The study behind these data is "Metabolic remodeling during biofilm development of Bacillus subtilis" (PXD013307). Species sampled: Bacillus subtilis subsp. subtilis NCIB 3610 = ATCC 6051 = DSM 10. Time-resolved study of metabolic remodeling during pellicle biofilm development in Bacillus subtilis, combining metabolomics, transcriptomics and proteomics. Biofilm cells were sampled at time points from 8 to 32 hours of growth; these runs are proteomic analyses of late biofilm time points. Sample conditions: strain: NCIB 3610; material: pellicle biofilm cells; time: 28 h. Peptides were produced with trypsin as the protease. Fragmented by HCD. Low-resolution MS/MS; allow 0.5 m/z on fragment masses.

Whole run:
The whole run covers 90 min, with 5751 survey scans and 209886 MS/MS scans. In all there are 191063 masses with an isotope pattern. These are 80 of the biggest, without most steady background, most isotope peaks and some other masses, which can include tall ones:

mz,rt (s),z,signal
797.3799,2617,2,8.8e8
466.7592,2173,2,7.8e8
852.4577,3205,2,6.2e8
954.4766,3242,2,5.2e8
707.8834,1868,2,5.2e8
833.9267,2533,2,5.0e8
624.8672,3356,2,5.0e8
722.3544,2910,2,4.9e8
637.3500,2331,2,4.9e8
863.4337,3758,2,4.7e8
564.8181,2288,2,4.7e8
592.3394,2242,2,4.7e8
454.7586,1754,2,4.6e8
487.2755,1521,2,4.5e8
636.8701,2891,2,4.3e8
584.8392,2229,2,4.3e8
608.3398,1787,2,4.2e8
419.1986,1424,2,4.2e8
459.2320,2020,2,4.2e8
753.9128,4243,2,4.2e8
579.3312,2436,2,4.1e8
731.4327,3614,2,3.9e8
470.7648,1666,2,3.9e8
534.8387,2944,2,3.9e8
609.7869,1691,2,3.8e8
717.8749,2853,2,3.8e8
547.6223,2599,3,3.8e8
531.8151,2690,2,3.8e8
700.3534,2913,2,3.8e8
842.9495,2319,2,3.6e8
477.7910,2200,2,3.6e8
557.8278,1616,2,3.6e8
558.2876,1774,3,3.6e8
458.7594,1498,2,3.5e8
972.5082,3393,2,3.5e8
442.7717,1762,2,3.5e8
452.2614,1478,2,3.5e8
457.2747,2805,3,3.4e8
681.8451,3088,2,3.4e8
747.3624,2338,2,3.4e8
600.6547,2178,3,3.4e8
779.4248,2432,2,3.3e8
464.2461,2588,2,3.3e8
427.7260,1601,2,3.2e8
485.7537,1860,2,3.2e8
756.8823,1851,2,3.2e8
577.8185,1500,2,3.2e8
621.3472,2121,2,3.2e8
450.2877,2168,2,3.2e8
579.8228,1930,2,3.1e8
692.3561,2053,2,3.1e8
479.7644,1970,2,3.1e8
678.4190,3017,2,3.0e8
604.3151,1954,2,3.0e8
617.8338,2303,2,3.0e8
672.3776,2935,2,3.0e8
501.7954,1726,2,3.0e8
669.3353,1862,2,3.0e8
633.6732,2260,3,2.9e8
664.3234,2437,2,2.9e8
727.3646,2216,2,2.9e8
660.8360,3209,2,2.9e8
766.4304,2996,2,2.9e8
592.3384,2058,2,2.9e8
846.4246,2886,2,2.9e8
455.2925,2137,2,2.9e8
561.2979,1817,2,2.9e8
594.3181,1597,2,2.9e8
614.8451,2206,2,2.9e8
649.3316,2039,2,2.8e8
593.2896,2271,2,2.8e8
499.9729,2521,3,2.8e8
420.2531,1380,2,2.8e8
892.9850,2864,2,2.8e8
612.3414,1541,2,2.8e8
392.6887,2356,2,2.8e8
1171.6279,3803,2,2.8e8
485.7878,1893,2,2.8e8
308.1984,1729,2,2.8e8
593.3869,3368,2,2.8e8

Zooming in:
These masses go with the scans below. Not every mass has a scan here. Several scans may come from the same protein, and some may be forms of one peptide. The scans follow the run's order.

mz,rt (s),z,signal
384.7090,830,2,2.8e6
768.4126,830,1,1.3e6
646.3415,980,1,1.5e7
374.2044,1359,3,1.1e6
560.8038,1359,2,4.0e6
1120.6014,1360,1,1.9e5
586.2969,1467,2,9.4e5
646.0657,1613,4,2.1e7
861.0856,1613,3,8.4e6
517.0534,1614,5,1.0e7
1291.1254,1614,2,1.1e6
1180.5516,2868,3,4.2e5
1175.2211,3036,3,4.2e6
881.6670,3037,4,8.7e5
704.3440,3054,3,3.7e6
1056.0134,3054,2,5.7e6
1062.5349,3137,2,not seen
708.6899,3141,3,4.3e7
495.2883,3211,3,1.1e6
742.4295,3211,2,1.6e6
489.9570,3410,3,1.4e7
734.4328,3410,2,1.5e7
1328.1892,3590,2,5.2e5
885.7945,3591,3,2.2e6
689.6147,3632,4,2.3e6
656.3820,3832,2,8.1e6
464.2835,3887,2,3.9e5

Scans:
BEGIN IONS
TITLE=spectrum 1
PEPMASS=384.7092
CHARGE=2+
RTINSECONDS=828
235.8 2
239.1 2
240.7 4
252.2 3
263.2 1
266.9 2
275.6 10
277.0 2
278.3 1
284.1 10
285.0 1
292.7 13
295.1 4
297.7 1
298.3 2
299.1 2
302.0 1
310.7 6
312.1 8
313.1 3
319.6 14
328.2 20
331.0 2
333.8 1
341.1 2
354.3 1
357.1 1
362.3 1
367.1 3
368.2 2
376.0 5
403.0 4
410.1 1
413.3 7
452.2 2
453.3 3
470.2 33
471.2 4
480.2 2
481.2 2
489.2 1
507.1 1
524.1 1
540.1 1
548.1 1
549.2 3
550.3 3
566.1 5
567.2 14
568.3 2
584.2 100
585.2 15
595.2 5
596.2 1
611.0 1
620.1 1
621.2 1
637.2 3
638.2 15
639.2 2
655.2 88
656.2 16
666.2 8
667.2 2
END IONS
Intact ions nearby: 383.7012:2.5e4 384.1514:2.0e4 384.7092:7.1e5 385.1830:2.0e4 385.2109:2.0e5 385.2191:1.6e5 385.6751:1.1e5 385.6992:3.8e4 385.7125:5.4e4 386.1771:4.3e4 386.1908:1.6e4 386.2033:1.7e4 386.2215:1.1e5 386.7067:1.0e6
Interpretation: IANGTHR, near certain, 99%
Source protein: Ribonuclease J1 (rnjA, Q45493)
Explained peaks:
292.7 y(5)++
295.1 y(2)-NH3+
299.1 b(3)+
312.1 y(2)+
328.2 y(6)++
413.3 y(3)+
470.2 y(4)+
471.2 y(4)+ iso1
567.2 y(5)-NH3+
568.3 y(5)-NH3+ iso1
584.2 y(5)+
585.2 y(5)+ iso1
637.2 y(6)-H2O+
638.2 y(6)-NH3+
639.2 y(6)-NH3+ iso1
655.2 y(6)+
656.2 y(6)+ iso1

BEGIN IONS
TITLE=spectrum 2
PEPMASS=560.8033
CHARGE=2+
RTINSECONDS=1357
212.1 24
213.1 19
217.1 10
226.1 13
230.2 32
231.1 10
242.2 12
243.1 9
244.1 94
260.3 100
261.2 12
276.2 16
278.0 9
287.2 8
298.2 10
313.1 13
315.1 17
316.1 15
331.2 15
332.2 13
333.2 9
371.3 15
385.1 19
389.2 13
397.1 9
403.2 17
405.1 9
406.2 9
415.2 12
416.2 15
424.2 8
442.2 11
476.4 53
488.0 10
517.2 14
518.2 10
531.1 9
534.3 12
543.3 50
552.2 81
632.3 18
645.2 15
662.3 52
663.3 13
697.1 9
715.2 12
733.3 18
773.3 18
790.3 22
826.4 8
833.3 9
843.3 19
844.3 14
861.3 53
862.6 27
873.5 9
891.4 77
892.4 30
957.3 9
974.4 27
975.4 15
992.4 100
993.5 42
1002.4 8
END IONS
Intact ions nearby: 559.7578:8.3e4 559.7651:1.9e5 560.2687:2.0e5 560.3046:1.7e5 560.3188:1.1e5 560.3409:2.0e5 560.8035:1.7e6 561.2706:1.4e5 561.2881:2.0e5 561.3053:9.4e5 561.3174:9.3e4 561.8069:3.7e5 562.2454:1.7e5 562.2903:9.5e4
Interpretation: KTTQWSEIK, near certain, 99%
Source protein: Ribonuclease J1 (rnjA, Q45493)
Explained peaks:
212.1 b(2)-H2O+
230.2 b(2)+
242.2 y(2)-H2O+
260.3 y(2)+
313.1 b(3)-H2O+
331.2 b(3)+
389.2 y(3)+
442.2 b(4)-NH3+
476.4 y(4)+
552.2 parent-H2O++
645.2 b(5)+
662.3 y(5)+
663.3 y(5)+ iso1
715.2 b(6)-NH3+
773.3 y(6)-NH3+
790.3 y(6)+
843.3 b(7)-H2O+
861.3 b(7)+
891.4 y(7)+
892.4 y(7)+ iso1
974.4 b(8)+
975.4 b(8)+ iso1
992.4 y(8)+
993.5 y(8)+ iso1

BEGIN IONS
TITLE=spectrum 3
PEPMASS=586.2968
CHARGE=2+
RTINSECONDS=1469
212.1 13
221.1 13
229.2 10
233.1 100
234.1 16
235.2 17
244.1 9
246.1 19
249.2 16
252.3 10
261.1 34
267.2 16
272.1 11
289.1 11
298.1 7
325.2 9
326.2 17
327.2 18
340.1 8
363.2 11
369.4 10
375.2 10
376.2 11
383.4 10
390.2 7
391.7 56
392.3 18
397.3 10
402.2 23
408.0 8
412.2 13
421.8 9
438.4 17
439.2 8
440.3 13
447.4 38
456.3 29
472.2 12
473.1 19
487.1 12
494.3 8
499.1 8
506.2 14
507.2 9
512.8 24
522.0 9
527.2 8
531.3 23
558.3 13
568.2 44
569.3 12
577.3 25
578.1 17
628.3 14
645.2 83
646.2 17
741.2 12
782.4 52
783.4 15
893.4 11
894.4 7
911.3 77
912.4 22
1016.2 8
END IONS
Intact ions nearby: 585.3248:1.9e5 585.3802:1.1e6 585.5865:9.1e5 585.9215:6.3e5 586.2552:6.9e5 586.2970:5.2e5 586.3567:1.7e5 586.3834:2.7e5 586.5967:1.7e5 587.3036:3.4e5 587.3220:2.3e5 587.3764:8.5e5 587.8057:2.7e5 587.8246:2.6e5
Interpretation: FIEHNEINR, near certain, 99%
Source protein: Ribonuclease J1 (rnjA, Q45493)
Explained peaks:
233.1 a(2)+
261.1 b(2)+
272.1 y(2)-NH3+
289.1 y(2)+
390.2 b(3)+
391.7 y(6)++
402.2 y(3)+
456.3 y(7)++
512.8 y(8)++
527.2 b(4)+
531.3 y(4)+
577.3 parent-H2O++
645.2 y(5)+
646.2 y(5)+ iso1
782.4 y(6)+
783.4 y(6)+ iso1
893.4 y(7)-H2O+
911.3 y(7)+
912.4 y(7)+ iso1

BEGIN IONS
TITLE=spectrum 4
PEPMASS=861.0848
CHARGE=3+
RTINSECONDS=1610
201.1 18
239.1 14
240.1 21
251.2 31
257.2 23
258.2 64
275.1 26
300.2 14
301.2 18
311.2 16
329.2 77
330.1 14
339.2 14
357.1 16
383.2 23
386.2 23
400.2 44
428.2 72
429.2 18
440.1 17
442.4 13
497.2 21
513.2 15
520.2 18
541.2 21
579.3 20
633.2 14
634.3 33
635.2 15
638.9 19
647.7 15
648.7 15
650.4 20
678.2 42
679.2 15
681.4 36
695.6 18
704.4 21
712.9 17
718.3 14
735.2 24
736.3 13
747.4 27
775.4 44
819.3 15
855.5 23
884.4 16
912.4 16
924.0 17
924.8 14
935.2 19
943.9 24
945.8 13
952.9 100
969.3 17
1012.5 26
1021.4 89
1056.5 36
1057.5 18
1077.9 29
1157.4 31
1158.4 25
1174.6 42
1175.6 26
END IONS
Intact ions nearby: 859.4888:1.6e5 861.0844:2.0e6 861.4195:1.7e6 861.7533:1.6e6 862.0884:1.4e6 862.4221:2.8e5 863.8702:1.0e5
Interpretation: AGAEVIHGPLNDIHTSGHGGQEEQK, near certain, 99%
Source protein: Ribonuclease J1 (rnjA, Q45493)
Explained peaks:
257.2 y(2)-H2O+
258.2 y(2)-NH3+
275.1 y(2)+
301.2 a(4)+
311.2 b(4)-H2O+
329.2 b(4)+
386.2 y(3)-H2O+
400.2 a(5)+
428.2 b(5)+
429.2 b(5)+ iso1
513.2 a(6)+
541.2 b(6)+
647.7 y(12)++
650.4 a(7)+
681.4 y(19)+++
712.9 b(14)++
718.3 y(6)+
735.2 b(8)+
736.3 b(8)+ iso1
775.4 y(7)+
819.3 y(15)++
912.4 y(8)+
952.9 y(18)++
969.3 y(9)+
1021.4 y(19)++
1056.5 y(10)+
1057.5 y(10)+ iso1
1157.4 y(11)+
1158.4 y(11)+ iso1
1174.6 b(12)+
1175.6 b(12)+ iso1

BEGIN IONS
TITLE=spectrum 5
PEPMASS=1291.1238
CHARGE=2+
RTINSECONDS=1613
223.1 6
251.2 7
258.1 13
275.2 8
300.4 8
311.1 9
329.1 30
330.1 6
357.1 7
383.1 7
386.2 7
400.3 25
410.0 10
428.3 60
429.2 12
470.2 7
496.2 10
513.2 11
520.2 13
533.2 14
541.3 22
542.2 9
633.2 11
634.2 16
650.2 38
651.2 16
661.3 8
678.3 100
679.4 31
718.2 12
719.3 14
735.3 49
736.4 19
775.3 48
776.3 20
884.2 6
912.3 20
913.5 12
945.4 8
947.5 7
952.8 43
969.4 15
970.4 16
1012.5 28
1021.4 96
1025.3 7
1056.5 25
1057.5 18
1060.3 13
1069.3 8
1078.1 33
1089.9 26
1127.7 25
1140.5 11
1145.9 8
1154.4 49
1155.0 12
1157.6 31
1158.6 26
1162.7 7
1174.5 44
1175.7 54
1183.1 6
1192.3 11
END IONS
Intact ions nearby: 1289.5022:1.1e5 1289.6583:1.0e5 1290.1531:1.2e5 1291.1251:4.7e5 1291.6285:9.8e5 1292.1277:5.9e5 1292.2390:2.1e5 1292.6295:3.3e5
Same neutral mass as scan 4, at another charge and at about the same time. Shared peaks include that scan's y(2)+, y(7)+, y(8)+, y(9)+, y(10)+, y(11)+, y(18)++ and y(19)++.
Interpretation: AGAEVIHGPLNDIHTSGHGGQEEQK, near certain, 99%
Source protein: Ribonuclease J1 (rnjA, Q45493)
Explained peaks:
258.1 y(2)-NH3+
275.2 y(2)+
311.1 b(4)-H2O+
329.1 b(4)+
386.2 y(3)-H2O+
400.3 a(5)+
428.3 b(5)+
429.2 b(5)+ iso1
513.2 a(6)+
533.2 y(4)+
541.3 b(6)+
542.2 b(6)+ iso1
661.3 y(5)+
678.3 b(7)+
679.4 b(7)+ iso1
735.3 b(8)+
736.4 b(8)+ iso1
775.3 y(7)+
776.3 y(7)+ iso1
912.3 y(8)+
913.5 y(8)+ iso1
945.4 b(10)+
952.8 y(18)++
969.4 y(9)+
1021.4 y(19)++
1056.5 y(10)+
1057.5 y(10)+ iso1
1140.5 y(11)-NH3+
1157.6 y(11)+
1158.6 y(11)+ iso1
1174.5 b(12)+

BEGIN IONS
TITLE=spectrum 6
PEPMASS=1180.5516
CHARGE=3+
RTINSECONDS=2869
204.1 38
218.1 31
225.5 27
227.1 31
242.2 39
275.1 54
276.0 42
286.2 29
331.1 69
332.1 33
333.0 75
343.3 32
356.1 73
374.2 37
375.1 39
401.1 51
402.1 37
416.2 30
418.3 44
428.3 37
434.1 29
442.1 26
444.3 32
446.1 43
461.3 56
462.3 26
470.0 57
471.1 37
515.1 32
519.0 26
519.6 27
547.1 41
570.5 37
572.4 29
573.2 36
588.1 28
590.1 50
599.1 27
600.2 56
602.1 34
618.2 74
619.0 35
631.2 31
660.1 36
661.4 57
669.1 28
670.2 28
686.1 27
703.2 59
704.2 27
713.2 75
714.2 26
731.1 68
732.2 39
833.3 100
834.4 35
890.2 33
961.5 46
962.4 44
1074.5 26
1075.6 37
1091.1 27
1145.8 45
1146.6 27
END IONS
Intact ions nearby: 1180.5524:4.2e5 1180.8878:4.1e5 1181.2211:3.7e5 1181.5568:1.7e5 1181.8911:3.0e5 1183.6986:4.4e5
Interpretation: LATDC[Carbamidomethyl]GIPEENC[Carbamidomethyl]FIM[Oxidation]DNGEVLALKGDEASVAGK, very likely, 90%
Source protein: Ribonuclease J1 (rnjA, Q45493)
Explained peaks:
204.1 y(2)+
275.1 y(3)+
286.2 b(3)+
374.2 y(4)+
401.1 b(4)+
461.3 y(5)+
618.2 b(6)+
661.4 y(7)+
731.1 b(7)+
732.2 b(7)+ iso1
833.3 y(9)+
834.4 y(9)+ iso1
961.5 y(10)+
1074.5 y(11)+
1145.8 y(12)+
1146.6 y(12)+ iso1

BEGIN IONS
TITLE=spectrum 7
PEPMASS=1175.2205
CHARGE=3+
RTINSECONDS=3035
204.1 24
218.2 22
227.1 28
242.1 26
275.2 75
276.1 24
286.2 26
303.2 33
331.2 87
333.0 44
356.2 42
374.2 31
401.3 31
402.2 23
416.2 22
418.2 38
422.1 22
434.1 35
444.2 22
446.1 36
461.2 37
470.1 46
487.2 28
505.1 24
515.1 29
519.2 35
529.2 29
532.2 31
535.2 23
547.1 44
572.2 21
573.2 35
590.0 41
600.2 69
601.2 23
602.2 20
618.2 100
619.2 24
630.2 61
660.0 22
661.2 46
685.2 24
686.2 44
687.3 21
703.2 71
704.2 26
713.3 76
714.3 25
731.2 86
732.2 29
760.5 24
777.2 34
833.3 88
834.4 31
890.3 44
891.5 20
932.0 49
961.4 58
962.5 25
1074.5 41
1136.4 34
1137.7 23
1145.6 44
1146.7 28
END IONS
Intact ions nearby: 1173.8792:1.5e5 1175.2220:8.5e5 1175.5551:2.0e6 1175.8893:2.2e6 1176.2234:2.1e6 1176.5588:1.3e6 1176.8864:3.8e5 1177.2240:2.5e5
Relative to scan 6, the neutral mass is about 15.99 Da lighter. Recurring here: scan 6's y(3)+, y(4)+, y(5)+, y(7)+, y(9)+, y(10)+, y(11)+ and y(12)+.
Interpretation: LATDC[Carbamidomethyl]GIPEENC[Carbamidomethyl]FIMDNGEVLALKGDEASVAGK, very likely, 90%
Source protein: Ribonuclease J1 (rnjA, Q45493)
Explained peaks:
204.1 y(2)+
275.2 y(3)+
286.2 b(3)+
331.2 y(7)++
356.2 y(4)-H2O+
374.2 y(4)+
401.3 b(4)+
444.2 y(5)-NH3+
461.2 y(5)+
532.2 y(6)+
600.2 b(6)-H2O+
601.2 b(6)-H2O+ iso1
618.2 b(6)+
619.2 b(6)+ iso1
661.2 y(7)+
713.3 b(7)-H2O+
714.3 b(7)-H2O+ iso1
731.2 b(7)+
732.2 b(7)+ iso1
833.3 y(9)+
834.4 y(9)+ iso1
932.0 y(26)+++
961.4 y(10)+
962.5 y(10)+ iso1
1074.5 y(11)+
1137.7 y(32)+++
1145.6 y(12)+
1146.7 y(12)+ iso1

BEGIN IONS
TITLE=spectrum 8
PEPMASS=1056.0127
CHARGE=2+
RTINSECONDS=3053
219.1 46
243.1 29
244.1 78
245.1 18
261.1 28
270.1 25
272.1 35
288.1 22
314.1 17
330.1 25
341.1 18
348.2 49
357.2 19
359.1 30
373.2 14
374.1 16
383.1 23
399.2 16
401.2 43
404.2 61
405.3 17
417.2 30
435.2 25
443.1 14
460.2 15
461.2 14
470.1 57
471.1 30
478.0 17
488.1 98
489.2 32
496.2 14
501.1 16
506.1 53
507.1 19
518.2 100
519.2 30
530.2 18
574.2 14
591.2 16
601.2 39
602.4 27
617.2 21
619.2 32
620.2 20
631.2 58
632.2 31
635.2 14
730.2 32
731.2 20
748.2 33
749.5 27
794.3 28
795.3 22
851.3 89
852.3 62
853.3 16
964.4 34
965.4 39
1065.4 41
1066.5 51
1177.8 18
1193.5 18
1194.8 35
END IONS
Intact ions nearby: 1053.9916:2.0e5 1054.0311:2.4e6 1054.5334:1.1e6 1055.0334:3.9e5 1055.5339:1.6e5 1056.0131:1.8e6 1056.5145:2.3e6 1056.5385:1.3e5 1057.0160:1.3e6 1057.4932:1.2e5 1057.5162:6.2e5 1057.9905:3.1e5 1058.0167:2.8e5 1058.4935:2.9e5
Interpretation: SMESAIEIGQTLGYINC[Carbamidomethyl]PK, near certain, 99%
Source protein: Ribonuclease J1 (rnjA, Q45493)
Explained peaks:
219.1 b(2)+
244.1 y(2)+
330.1 b(3)-H2O+
348.2 b(3)+
404.2 y(3)+
405.3 y(3)+ iso1
435.2 b(4)+
478.0 a(5)+
488.1 b(5)-H2O+
489.2 b(5)-H2O+ iso1
501.1 y(4)-NH3+
506.1 b(5)+
507.1 b(5)+ iso1
518.2 y(4)+
519.2 y(4)+ iso1
591.2 a(6)+
601.2 b(6)-H2O+
619.2 b(6)+
631.2 y(5)+
632.2 y(5)+ iso1
730.2 b(7)-H2O+
748.2 b(7)+
794.3 y(6)+
851.3 y(7)+
852.3 y(7)+ iso1
964.4 y(8)+
1065.4 y(9)+
1193.5 y(10)+

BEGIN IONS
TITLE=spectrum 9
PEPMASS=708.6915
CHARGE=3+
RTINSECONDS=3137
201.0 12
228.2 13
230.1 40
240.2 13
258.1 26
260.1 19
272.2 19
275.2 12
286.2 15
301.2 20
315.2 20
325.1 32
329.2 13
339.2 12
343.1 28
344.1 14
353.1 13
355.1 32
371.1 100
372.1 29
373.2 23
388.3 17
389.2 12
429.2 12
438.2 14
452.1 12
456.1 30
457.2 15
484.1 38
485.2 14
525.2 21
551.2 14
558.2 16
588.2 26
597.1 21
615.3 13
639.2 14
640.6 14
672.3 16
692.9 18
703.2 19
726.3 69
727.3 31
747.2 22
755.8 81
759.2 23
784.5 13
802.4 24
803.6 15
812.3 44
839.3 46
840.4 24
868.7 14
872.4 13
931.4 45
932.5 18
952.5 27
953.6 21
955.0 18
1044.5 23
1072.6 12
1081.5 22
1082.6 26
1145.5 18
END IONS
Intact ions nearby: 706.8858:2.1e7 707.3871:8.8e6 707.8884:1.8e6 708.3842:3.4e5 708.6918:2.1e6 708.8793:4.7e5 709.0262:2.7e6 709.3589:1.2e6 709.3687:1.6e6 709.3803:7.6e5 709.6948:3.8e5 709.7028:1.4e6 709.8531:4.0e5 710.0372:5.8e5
Interpretation: ESGDLINDAQELISNHLQK, near certain, 99%
Source protein: Ribonuclease J1 (rnjA, Q45493)
Explained peaks:
258.1 y(2)-NH3+
275.2 y(2)+
371.1 b(4)-H2O+ or y(3)-NH3+
388.3 y(3)+
484.1 b(5)-H2O+
485.2 b(5)-H2O+ iso1
525.2 y(4)+
615.3 b(6)+
639.2 y(5)+
726.3 y(6)+
727.3 y(6)+ iso1
755.8 y(13)++
812.3 y(14)++
839.3 y(7)+
840.4 y(7)+ iso1
868.7 y(15)++ or b(16)++
952.5 y(8)+
1081.5 y(9)+

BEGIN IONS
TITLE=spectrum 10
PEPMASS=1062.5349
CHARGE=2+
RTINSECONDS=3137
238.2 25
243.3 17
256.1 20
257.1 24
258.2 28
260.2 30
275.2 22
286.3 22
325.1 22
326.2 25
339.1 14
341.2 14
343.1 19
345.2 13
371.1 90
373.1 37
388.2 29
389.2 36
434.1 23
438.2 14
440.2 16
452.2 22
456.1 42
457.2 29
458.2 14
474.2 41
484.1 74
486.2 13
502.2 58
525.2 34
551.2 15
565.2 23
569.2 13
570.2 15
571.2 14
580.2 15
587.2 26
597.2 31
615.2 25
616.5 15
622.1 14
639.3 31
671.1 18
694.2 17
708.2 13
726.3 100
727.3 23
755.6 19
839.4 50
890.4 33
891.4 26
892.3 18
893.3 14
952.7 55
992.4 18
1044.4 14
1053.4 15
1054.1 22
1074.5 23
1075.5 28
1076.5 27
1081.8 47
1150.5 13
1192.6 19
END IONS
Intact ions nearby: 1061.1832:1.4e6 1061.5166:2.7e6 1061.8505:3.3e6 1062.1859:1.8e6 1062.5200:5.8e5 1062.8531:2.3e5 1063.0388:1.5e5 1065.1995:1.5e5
The same neutral mass as scan 9, at another charge and at about the same time. Shared peaks include scan 9's y(3)+, y(4)+, y(5)+, y(6)+, y(7)+, y(8)+, y(9)+ and y(13)++.
Interpretation: ESGDLINDAQELISNHLQK, near certain, 99%
Source protein: Ribonuclease J1 (rnjA, Q45493)
Explained peaks:
256.1 b(3)-H2O+
257.1 y(2)-H2O+
258.2 y(2)-NH3+
275.2 y(2)+
371.1 b(4)-H2O+
388.2 y(3)+
389.2 b(4)+
474.2 a(5)+
484.1 b(5)-H2O+
502.2 b(5)+
525.2 y(4)+
587.2 a(6)+
597.2 b(6)-H2O+
615.2 b(6)+
639.3 y(5)+
708.2 y(6)-H2O+
726.3 y(6)+
727.3 y(6)+ iso1
755.6 y(13)++
839.4 y(7)+
952.7 y(8)+
1053.4 parent-H2O++
1081.8 y(9)+

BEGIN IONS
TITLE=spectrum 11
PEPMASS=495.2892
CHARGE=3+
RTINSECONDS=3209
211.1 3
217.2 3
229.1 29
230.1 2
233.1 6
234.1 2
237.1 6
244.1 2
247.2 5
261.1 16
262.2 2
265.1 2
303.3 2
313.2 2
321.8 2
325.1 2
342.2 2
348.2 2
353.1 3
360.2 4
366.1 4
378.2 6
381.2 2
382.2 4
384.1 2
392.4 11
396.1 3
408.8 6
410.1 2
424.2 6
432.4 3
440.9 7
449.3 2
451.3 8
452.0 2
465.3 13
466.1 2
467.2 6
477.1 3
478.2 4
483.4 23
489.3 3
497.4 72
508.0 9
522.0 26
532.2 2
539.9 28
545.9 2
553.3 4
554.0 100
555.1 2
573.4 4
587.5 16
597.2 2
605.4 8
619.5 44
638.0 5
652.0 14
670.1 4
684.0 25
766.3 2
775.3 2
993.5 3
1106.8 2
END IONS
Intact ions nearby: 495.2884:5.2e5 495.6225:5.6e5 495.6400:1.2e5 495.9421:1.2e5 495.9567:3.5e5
Interpretation: RRPM[Oxidation]ILPIIMEV, near certain, 99%
Source protein: Ribonuclease J1 (rnjA, Q45493)
Explained peaks:
229.1 y(2)-H2O+
247.2 y(2)+
313.2 b(2)+
360.2 y(3)-H2O+
378.2 y(3)+
392.4 b(6)++
440.9 b(7)++
497.4 b(8)++
554.0 b(9)++
619.5 b(10)++
684.0 b(11)++
993.5 b(8)+
1106.8 b(9)+

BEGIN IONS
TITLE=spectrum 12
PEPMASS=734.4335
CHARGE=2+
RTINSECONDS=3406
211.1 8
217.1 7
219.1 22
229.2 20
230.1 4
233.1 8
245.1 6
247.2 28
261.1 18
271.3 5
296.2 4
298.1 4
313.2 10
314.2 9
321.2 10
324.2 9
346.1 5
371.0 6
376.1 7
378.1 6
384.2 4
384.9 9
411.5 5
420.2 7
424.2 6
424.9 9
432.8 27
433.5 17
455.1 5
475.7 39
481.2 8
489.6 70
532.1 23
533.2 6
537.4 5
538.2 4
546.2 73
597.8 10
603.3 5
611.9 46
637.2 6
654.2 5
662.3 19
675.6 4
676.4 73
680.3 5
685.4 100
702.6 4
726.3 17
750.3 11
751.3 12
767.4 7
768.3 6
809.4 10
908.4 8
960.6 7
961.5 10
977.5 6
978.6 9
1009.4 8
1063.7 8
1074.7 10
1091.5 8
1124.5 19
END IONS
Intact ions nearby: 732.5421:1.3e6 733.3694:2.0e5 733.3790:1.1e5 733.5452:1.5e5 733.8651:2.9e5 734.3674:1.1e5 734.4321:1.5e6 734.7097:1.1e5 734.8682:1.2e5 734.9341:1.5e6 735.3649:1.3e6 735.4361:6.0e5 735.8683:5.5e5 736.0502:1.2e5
Compared with scan 11, the neutral mass is about 15.99 Da lighter. Recurring here: that scan's b(2)+, y(2)+ and y(3)+. Moved by the same mass, divided by the ion's charge: that scan's b(7)++ to 432.8, b(8)+ to 977.5, b(8)++ to 489.6, b(9)++ to 546.2.
Interpretation: RRPMILPIIMEV, near certain, 99%
Source protein: Ribonuclease J1 (rnjA, Q45493)
Explained peaks:
229.2 y(2)-H2O+
247.2 y(2)+
296.2 b(2)-NH3+
313.2 b(2)+
378.1 y(3)+
432.8 b(7)++
489.6 b(8)++
546.2 b(9)++
637.2 b(5)-NH3+
726.3 parent-NH3++
750.3 b(6)-NH3+
767.4 b(6)+
960.6 b(8)-NH3+
977.5 b(8)+

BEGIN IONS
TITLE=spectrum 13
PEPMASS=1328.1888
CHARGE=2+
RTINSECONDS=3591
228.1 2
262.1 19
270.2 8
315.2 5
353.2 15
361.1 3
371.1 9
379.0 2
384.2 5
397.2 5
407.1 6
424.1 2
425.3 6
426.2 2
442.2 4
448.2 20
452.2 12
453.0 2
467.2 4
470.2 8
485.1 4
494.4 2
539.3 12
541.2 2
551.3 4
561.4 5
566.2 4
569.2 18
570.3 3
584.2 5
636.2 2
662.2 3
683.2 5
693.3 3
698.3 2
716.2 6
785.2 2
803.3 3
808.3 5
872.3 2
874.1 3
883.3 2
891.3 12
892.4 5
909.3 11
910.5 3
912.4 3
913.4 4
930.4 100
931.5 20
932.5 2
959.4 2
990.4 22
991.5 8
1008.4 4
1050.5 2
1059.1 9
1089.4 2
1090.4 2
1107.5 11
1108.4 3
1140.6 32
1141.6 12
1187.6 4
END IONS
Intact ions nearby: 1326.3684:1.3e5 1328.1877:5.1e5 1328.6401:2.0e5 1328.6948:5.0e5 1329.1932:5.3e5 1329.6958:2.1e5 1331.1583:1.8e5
Interpretation: [Gln->pyro-Glu]-QISINPGDTVVFSSSPIPGNTISVSR, near certain, 99%
Source protein: Ribonuclease J1 (rnjA, Q45493)
Explained peaks:
262.1 y(2)+
361.1 y(3)+
397.2 a(4)+
407.1 b(4)-H2O+
425.3 b(4)+
426.2 b(4)+ iso1
448.2 y(4)+
539.3 b(5)+
561.4 y(5)+
636.2 b(6)+
662.2 y(6)+
693.3 b(7)+
808.3 b(8)+
891.3 b(9)-H2O+
909.3 b(9)+
910.5 b(9)+ iso1
912.4 y(9)-H2O+
913.4 y(9)-NH3+
930.4 y(9)+
931.5 y(9)+ iso1
990.4 b(10)-H2O+
1008.4 b(10)+
1059.1 y(21)++
1089.4 b(11)-H2O+
1090.4 b(11)-NH3+
1107.5 b(11)+
1108.4 b(11)+ iso1
1140.6 y(11)+
1141.6 y(11)+ iso1

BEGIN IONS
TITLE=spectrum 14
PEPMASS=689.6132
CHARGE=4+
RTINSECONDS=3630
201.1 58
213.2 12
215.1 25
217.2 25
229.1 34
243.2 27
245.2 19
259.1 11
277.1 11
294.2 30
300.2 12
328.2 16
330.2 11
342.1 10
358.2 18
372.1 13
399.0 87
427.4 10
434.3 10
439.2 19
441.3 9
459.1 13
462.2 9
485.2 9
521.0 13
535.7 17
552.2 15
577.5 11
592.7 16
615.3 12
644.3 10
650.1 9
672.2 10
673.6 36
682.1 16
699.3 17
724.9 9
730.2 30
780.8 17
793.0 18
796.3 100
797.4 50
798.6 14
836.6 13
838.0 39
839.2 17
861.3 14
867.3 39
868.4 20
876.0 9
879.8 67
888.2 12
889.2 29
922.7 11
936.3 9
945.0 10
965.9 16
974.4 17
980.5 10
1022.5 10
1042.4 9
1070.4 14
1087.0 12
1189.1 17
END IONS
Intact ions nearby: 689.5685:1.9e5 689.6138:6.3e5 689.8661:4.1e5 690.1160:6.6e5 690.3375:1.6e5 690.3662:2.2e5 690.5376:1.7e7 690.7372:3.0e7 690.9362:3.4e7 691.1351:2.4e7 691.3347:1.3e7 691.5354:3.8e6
Interpretation: KTTQWSEIKNEITDTLAPFLYEK, near certain, 99%
Source protein: Ribonuclease J1 (rnjA, Q45493)
Explained peaks:
259.1 y(2)-NH3+
399.0 y(6)++
434.3 y(7)++
439.2 y(3)+
441.3 b(4)-H2O+
459.1 b(4)+
552.2 y(4)+
673.6 b(11)++
699.3 y(5)+
730.2 b(12)++
780.8 b(13)++
796.3 y(6)+
797.4 y(6)+ iso1
838.0 b(14)++
861.3 b(7)+
867.3 y(7)+
868.4 y(7)+ iso1
945.0 b(16)++
974.4 b(8)+
980.5 y(8)+

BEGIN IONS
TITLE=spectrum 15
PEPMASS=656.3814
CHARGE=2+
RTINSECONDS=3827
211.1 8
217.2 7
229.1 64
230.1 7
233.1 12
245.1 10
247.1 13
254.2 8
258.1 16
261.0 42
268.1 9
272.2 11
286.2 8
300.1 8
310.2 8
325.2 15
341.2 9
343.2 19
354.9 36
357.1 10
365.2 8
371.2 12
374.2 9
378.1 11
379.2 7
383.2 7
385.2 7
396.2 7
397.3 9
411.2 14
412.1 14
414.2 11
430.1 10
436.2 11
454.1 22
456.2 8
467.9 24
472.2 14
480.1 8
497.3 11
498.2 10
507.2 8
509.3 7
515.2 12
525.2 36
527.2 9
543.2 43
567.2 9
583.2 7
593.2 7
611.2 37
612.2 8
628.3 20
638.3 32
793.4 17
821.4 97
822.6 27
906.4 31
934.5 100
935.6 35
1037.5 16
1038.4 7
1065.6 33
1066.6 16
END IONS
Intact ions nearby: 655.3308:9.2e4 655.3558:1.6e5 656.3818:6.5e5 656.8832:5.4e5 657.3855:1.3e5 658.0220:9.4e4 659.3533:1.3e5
Against scan 12, the neutral mass is about 156.10 Da lighter. Recurring here: scan 12's y(2)+ and y(3)+. Moved by the same mass, divided by the ion's charge: that scan's b(6)+ to 611.2 (b(5)+ here), b(7)++ to 354.9 (b(6)++ here), b(8)+ to 821.4 (b(7)+ here), b(9)++ to 467.9 (b(8)++ here).
Interpretation: RPMILPIIMEV, near certain, 99%
Source protein: Ribonuclease J1 (rnjA, Q45493)
Explained peaks:
247.1 y(2)+
254.2 b(2)+
354.9 b(6)++
357.1 a(3)+
378.1 y(3)+
385.2 b(3)+
467.9 b(8)++
480.1 b(4)-H2O+
583.2 a(5)+
593.2 b(5)-H2O+
611.2 b(5)+
612.2 b(5)+ iso1
821.4 b(7)+
822.6 b(7)+ iso1
934.5 b(8)+
935.6 b(8)+ iso1
1065.6 b(9)+
1066.6 b(9)+ iso1

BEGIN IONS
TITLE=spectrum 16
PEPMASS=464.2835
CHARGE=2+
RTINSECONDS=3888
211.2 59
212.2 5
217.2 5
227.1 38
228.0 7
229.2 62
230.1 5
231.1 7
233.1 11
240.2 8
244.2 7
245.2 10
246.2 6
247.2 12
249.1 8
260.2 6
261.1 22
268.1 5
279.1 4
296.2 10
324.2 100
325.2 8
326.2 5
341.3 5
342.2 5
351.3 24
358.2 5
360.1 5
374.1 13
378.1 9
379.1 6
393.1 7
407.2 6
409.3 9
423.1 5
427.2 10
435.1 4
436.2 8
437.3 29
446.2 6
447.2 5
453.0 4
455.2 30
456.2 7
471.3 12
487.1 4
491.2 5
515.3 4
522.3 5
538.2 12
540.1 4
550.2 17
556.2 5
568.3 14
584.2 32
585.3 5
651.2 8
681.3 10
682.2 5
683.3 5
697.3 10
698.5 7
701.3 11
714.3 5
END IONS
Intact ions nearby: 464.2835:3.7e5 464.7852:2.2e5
Against scan 15, the neutral mass is about 384.20 Da lighter. Recurring here: that scan's y(2)+ and y(3)+. Moved by the same mass: that scan's b(5)+ to 227.1 (b(2)+ here), b(7)+ to 437.3 (b(4)+ here), b(8)+ to 550.2 (b(5)+ here), b(9)+ to 681.3 (b(6)+ here).
Interpretation: ILPIIMEV, very likely, 95%
Source protein: Ribonuclease J1 (rnjA, Q45493) (or a close relative)
Explained peaks:
227.1 b(2)+
247.2 y(2)+
296.2 a(3)+
324.2 b(3)+
360.1 y(3)-H2O+
378.1 y(3)+
409.3 a(4)+
437.3 b(4)+
455.2 parent-H2O++
491.2 y(4)+
550.2 b(5)+
681.3 b(6)+
682.2 b(6)+ iso1
701.3 y(6)+

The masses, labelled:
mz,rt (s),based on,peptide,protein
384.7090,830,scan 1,IANGTHR,rnjA
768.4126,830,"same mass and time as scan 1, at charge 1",IANGTHR,rnjA
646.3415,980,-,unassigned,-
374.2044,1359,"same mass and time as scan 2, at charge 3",KTTQWSEIK,rnjA
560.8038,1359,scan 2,KTTQWSEIK,rnjA
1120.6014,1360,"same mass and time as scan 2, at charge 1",KTTQWSEIK,rnjA
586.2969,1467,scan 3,FIEHNEINR,rnjA
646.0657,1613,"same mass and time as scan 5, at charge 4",AGAEVIHGPLNDIHTSGHGGQEEQK,rnjA
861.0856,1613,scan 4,AGAEVIHGPLNDIHTSGHGGQEEQK,rnjA
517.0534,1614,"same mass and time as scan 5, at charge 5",AGAEVIHGPLNDIHTSGHGGQEEQK,rnjA
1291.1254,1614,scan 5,AGAEVIHGPLNDIHTSGHGGQEEQK,rnjA
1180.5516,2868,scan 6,LATDC[Carbamidomethyl]GIPEENC[Carbamidomethyl]FIM[Oxidation]DNGEVLALKGDEASVAGK,rnjA
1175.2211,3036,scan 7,LATDC[Carbamidomethyl]GIPEENC[Carbamidomethyl]FIMDNGEVLALKGDEASVAGK,rnjA
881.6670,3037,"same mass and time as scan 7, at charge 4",LATDC[Carbamidomethyl]GIPEENC[Carbamidomethyl]FIMDNGEVLALKGDEASVAGK,rnjA
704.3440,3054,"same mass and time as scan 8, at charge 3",SMESAIEIGQTLGYINC[Carbamidomethyl]PK,rnjA
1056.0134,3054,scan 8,SMESAIEIGQTLGYINC[Carbamidomethyl]PK,rnjA
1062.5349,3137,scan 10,ESGDLINDAQELISNHLQK,rnjA
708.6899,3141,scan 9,ESGDLINDAQELISNHLQK,rnjA
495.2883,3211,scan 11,RRPM[Oxidation]ILPIIMEV,rnjA
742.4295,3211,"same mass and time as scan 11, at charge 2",RRPM[Oxidation]ILPIIMEV,rnjA
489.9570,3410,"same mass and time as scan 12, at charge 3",RRPMILPIIMEV,rnjA
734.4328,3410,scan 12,RRPMILPIIMEV,rnjA
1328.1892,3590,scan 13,[Gln->pyro-Glu]-QISINPGDTVVFSSSPIPGNTISVSR,rnjA
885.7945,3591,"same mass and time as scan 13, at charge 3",[Gln->pyro-Glu]-QISINPGDTVVFSSSPIPGNTISVSR,rnjA
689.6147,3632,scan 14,KTTQWSEIKNEITDTLAPFLYEK,rnjA
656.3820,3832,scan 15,RPMILPIIMEV,rnjA
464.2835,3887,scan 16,ILPIIMEV,rnjA (or a close relative)

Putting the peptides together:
- Scans 1, 2, 3, 4, 5, 6, 7, 8, 9, 10, 11, 12, 13, 14, 15 and 16: 12 peptides of Ribonuclease J1 (rnjA, Q45493). These scans cover residues 258-276, 279-287, 311-343, 351-375, 402-434, 496-514, 519-541 and 544-555 of its 555 residues. 1 of the peptides could also come from a close relative.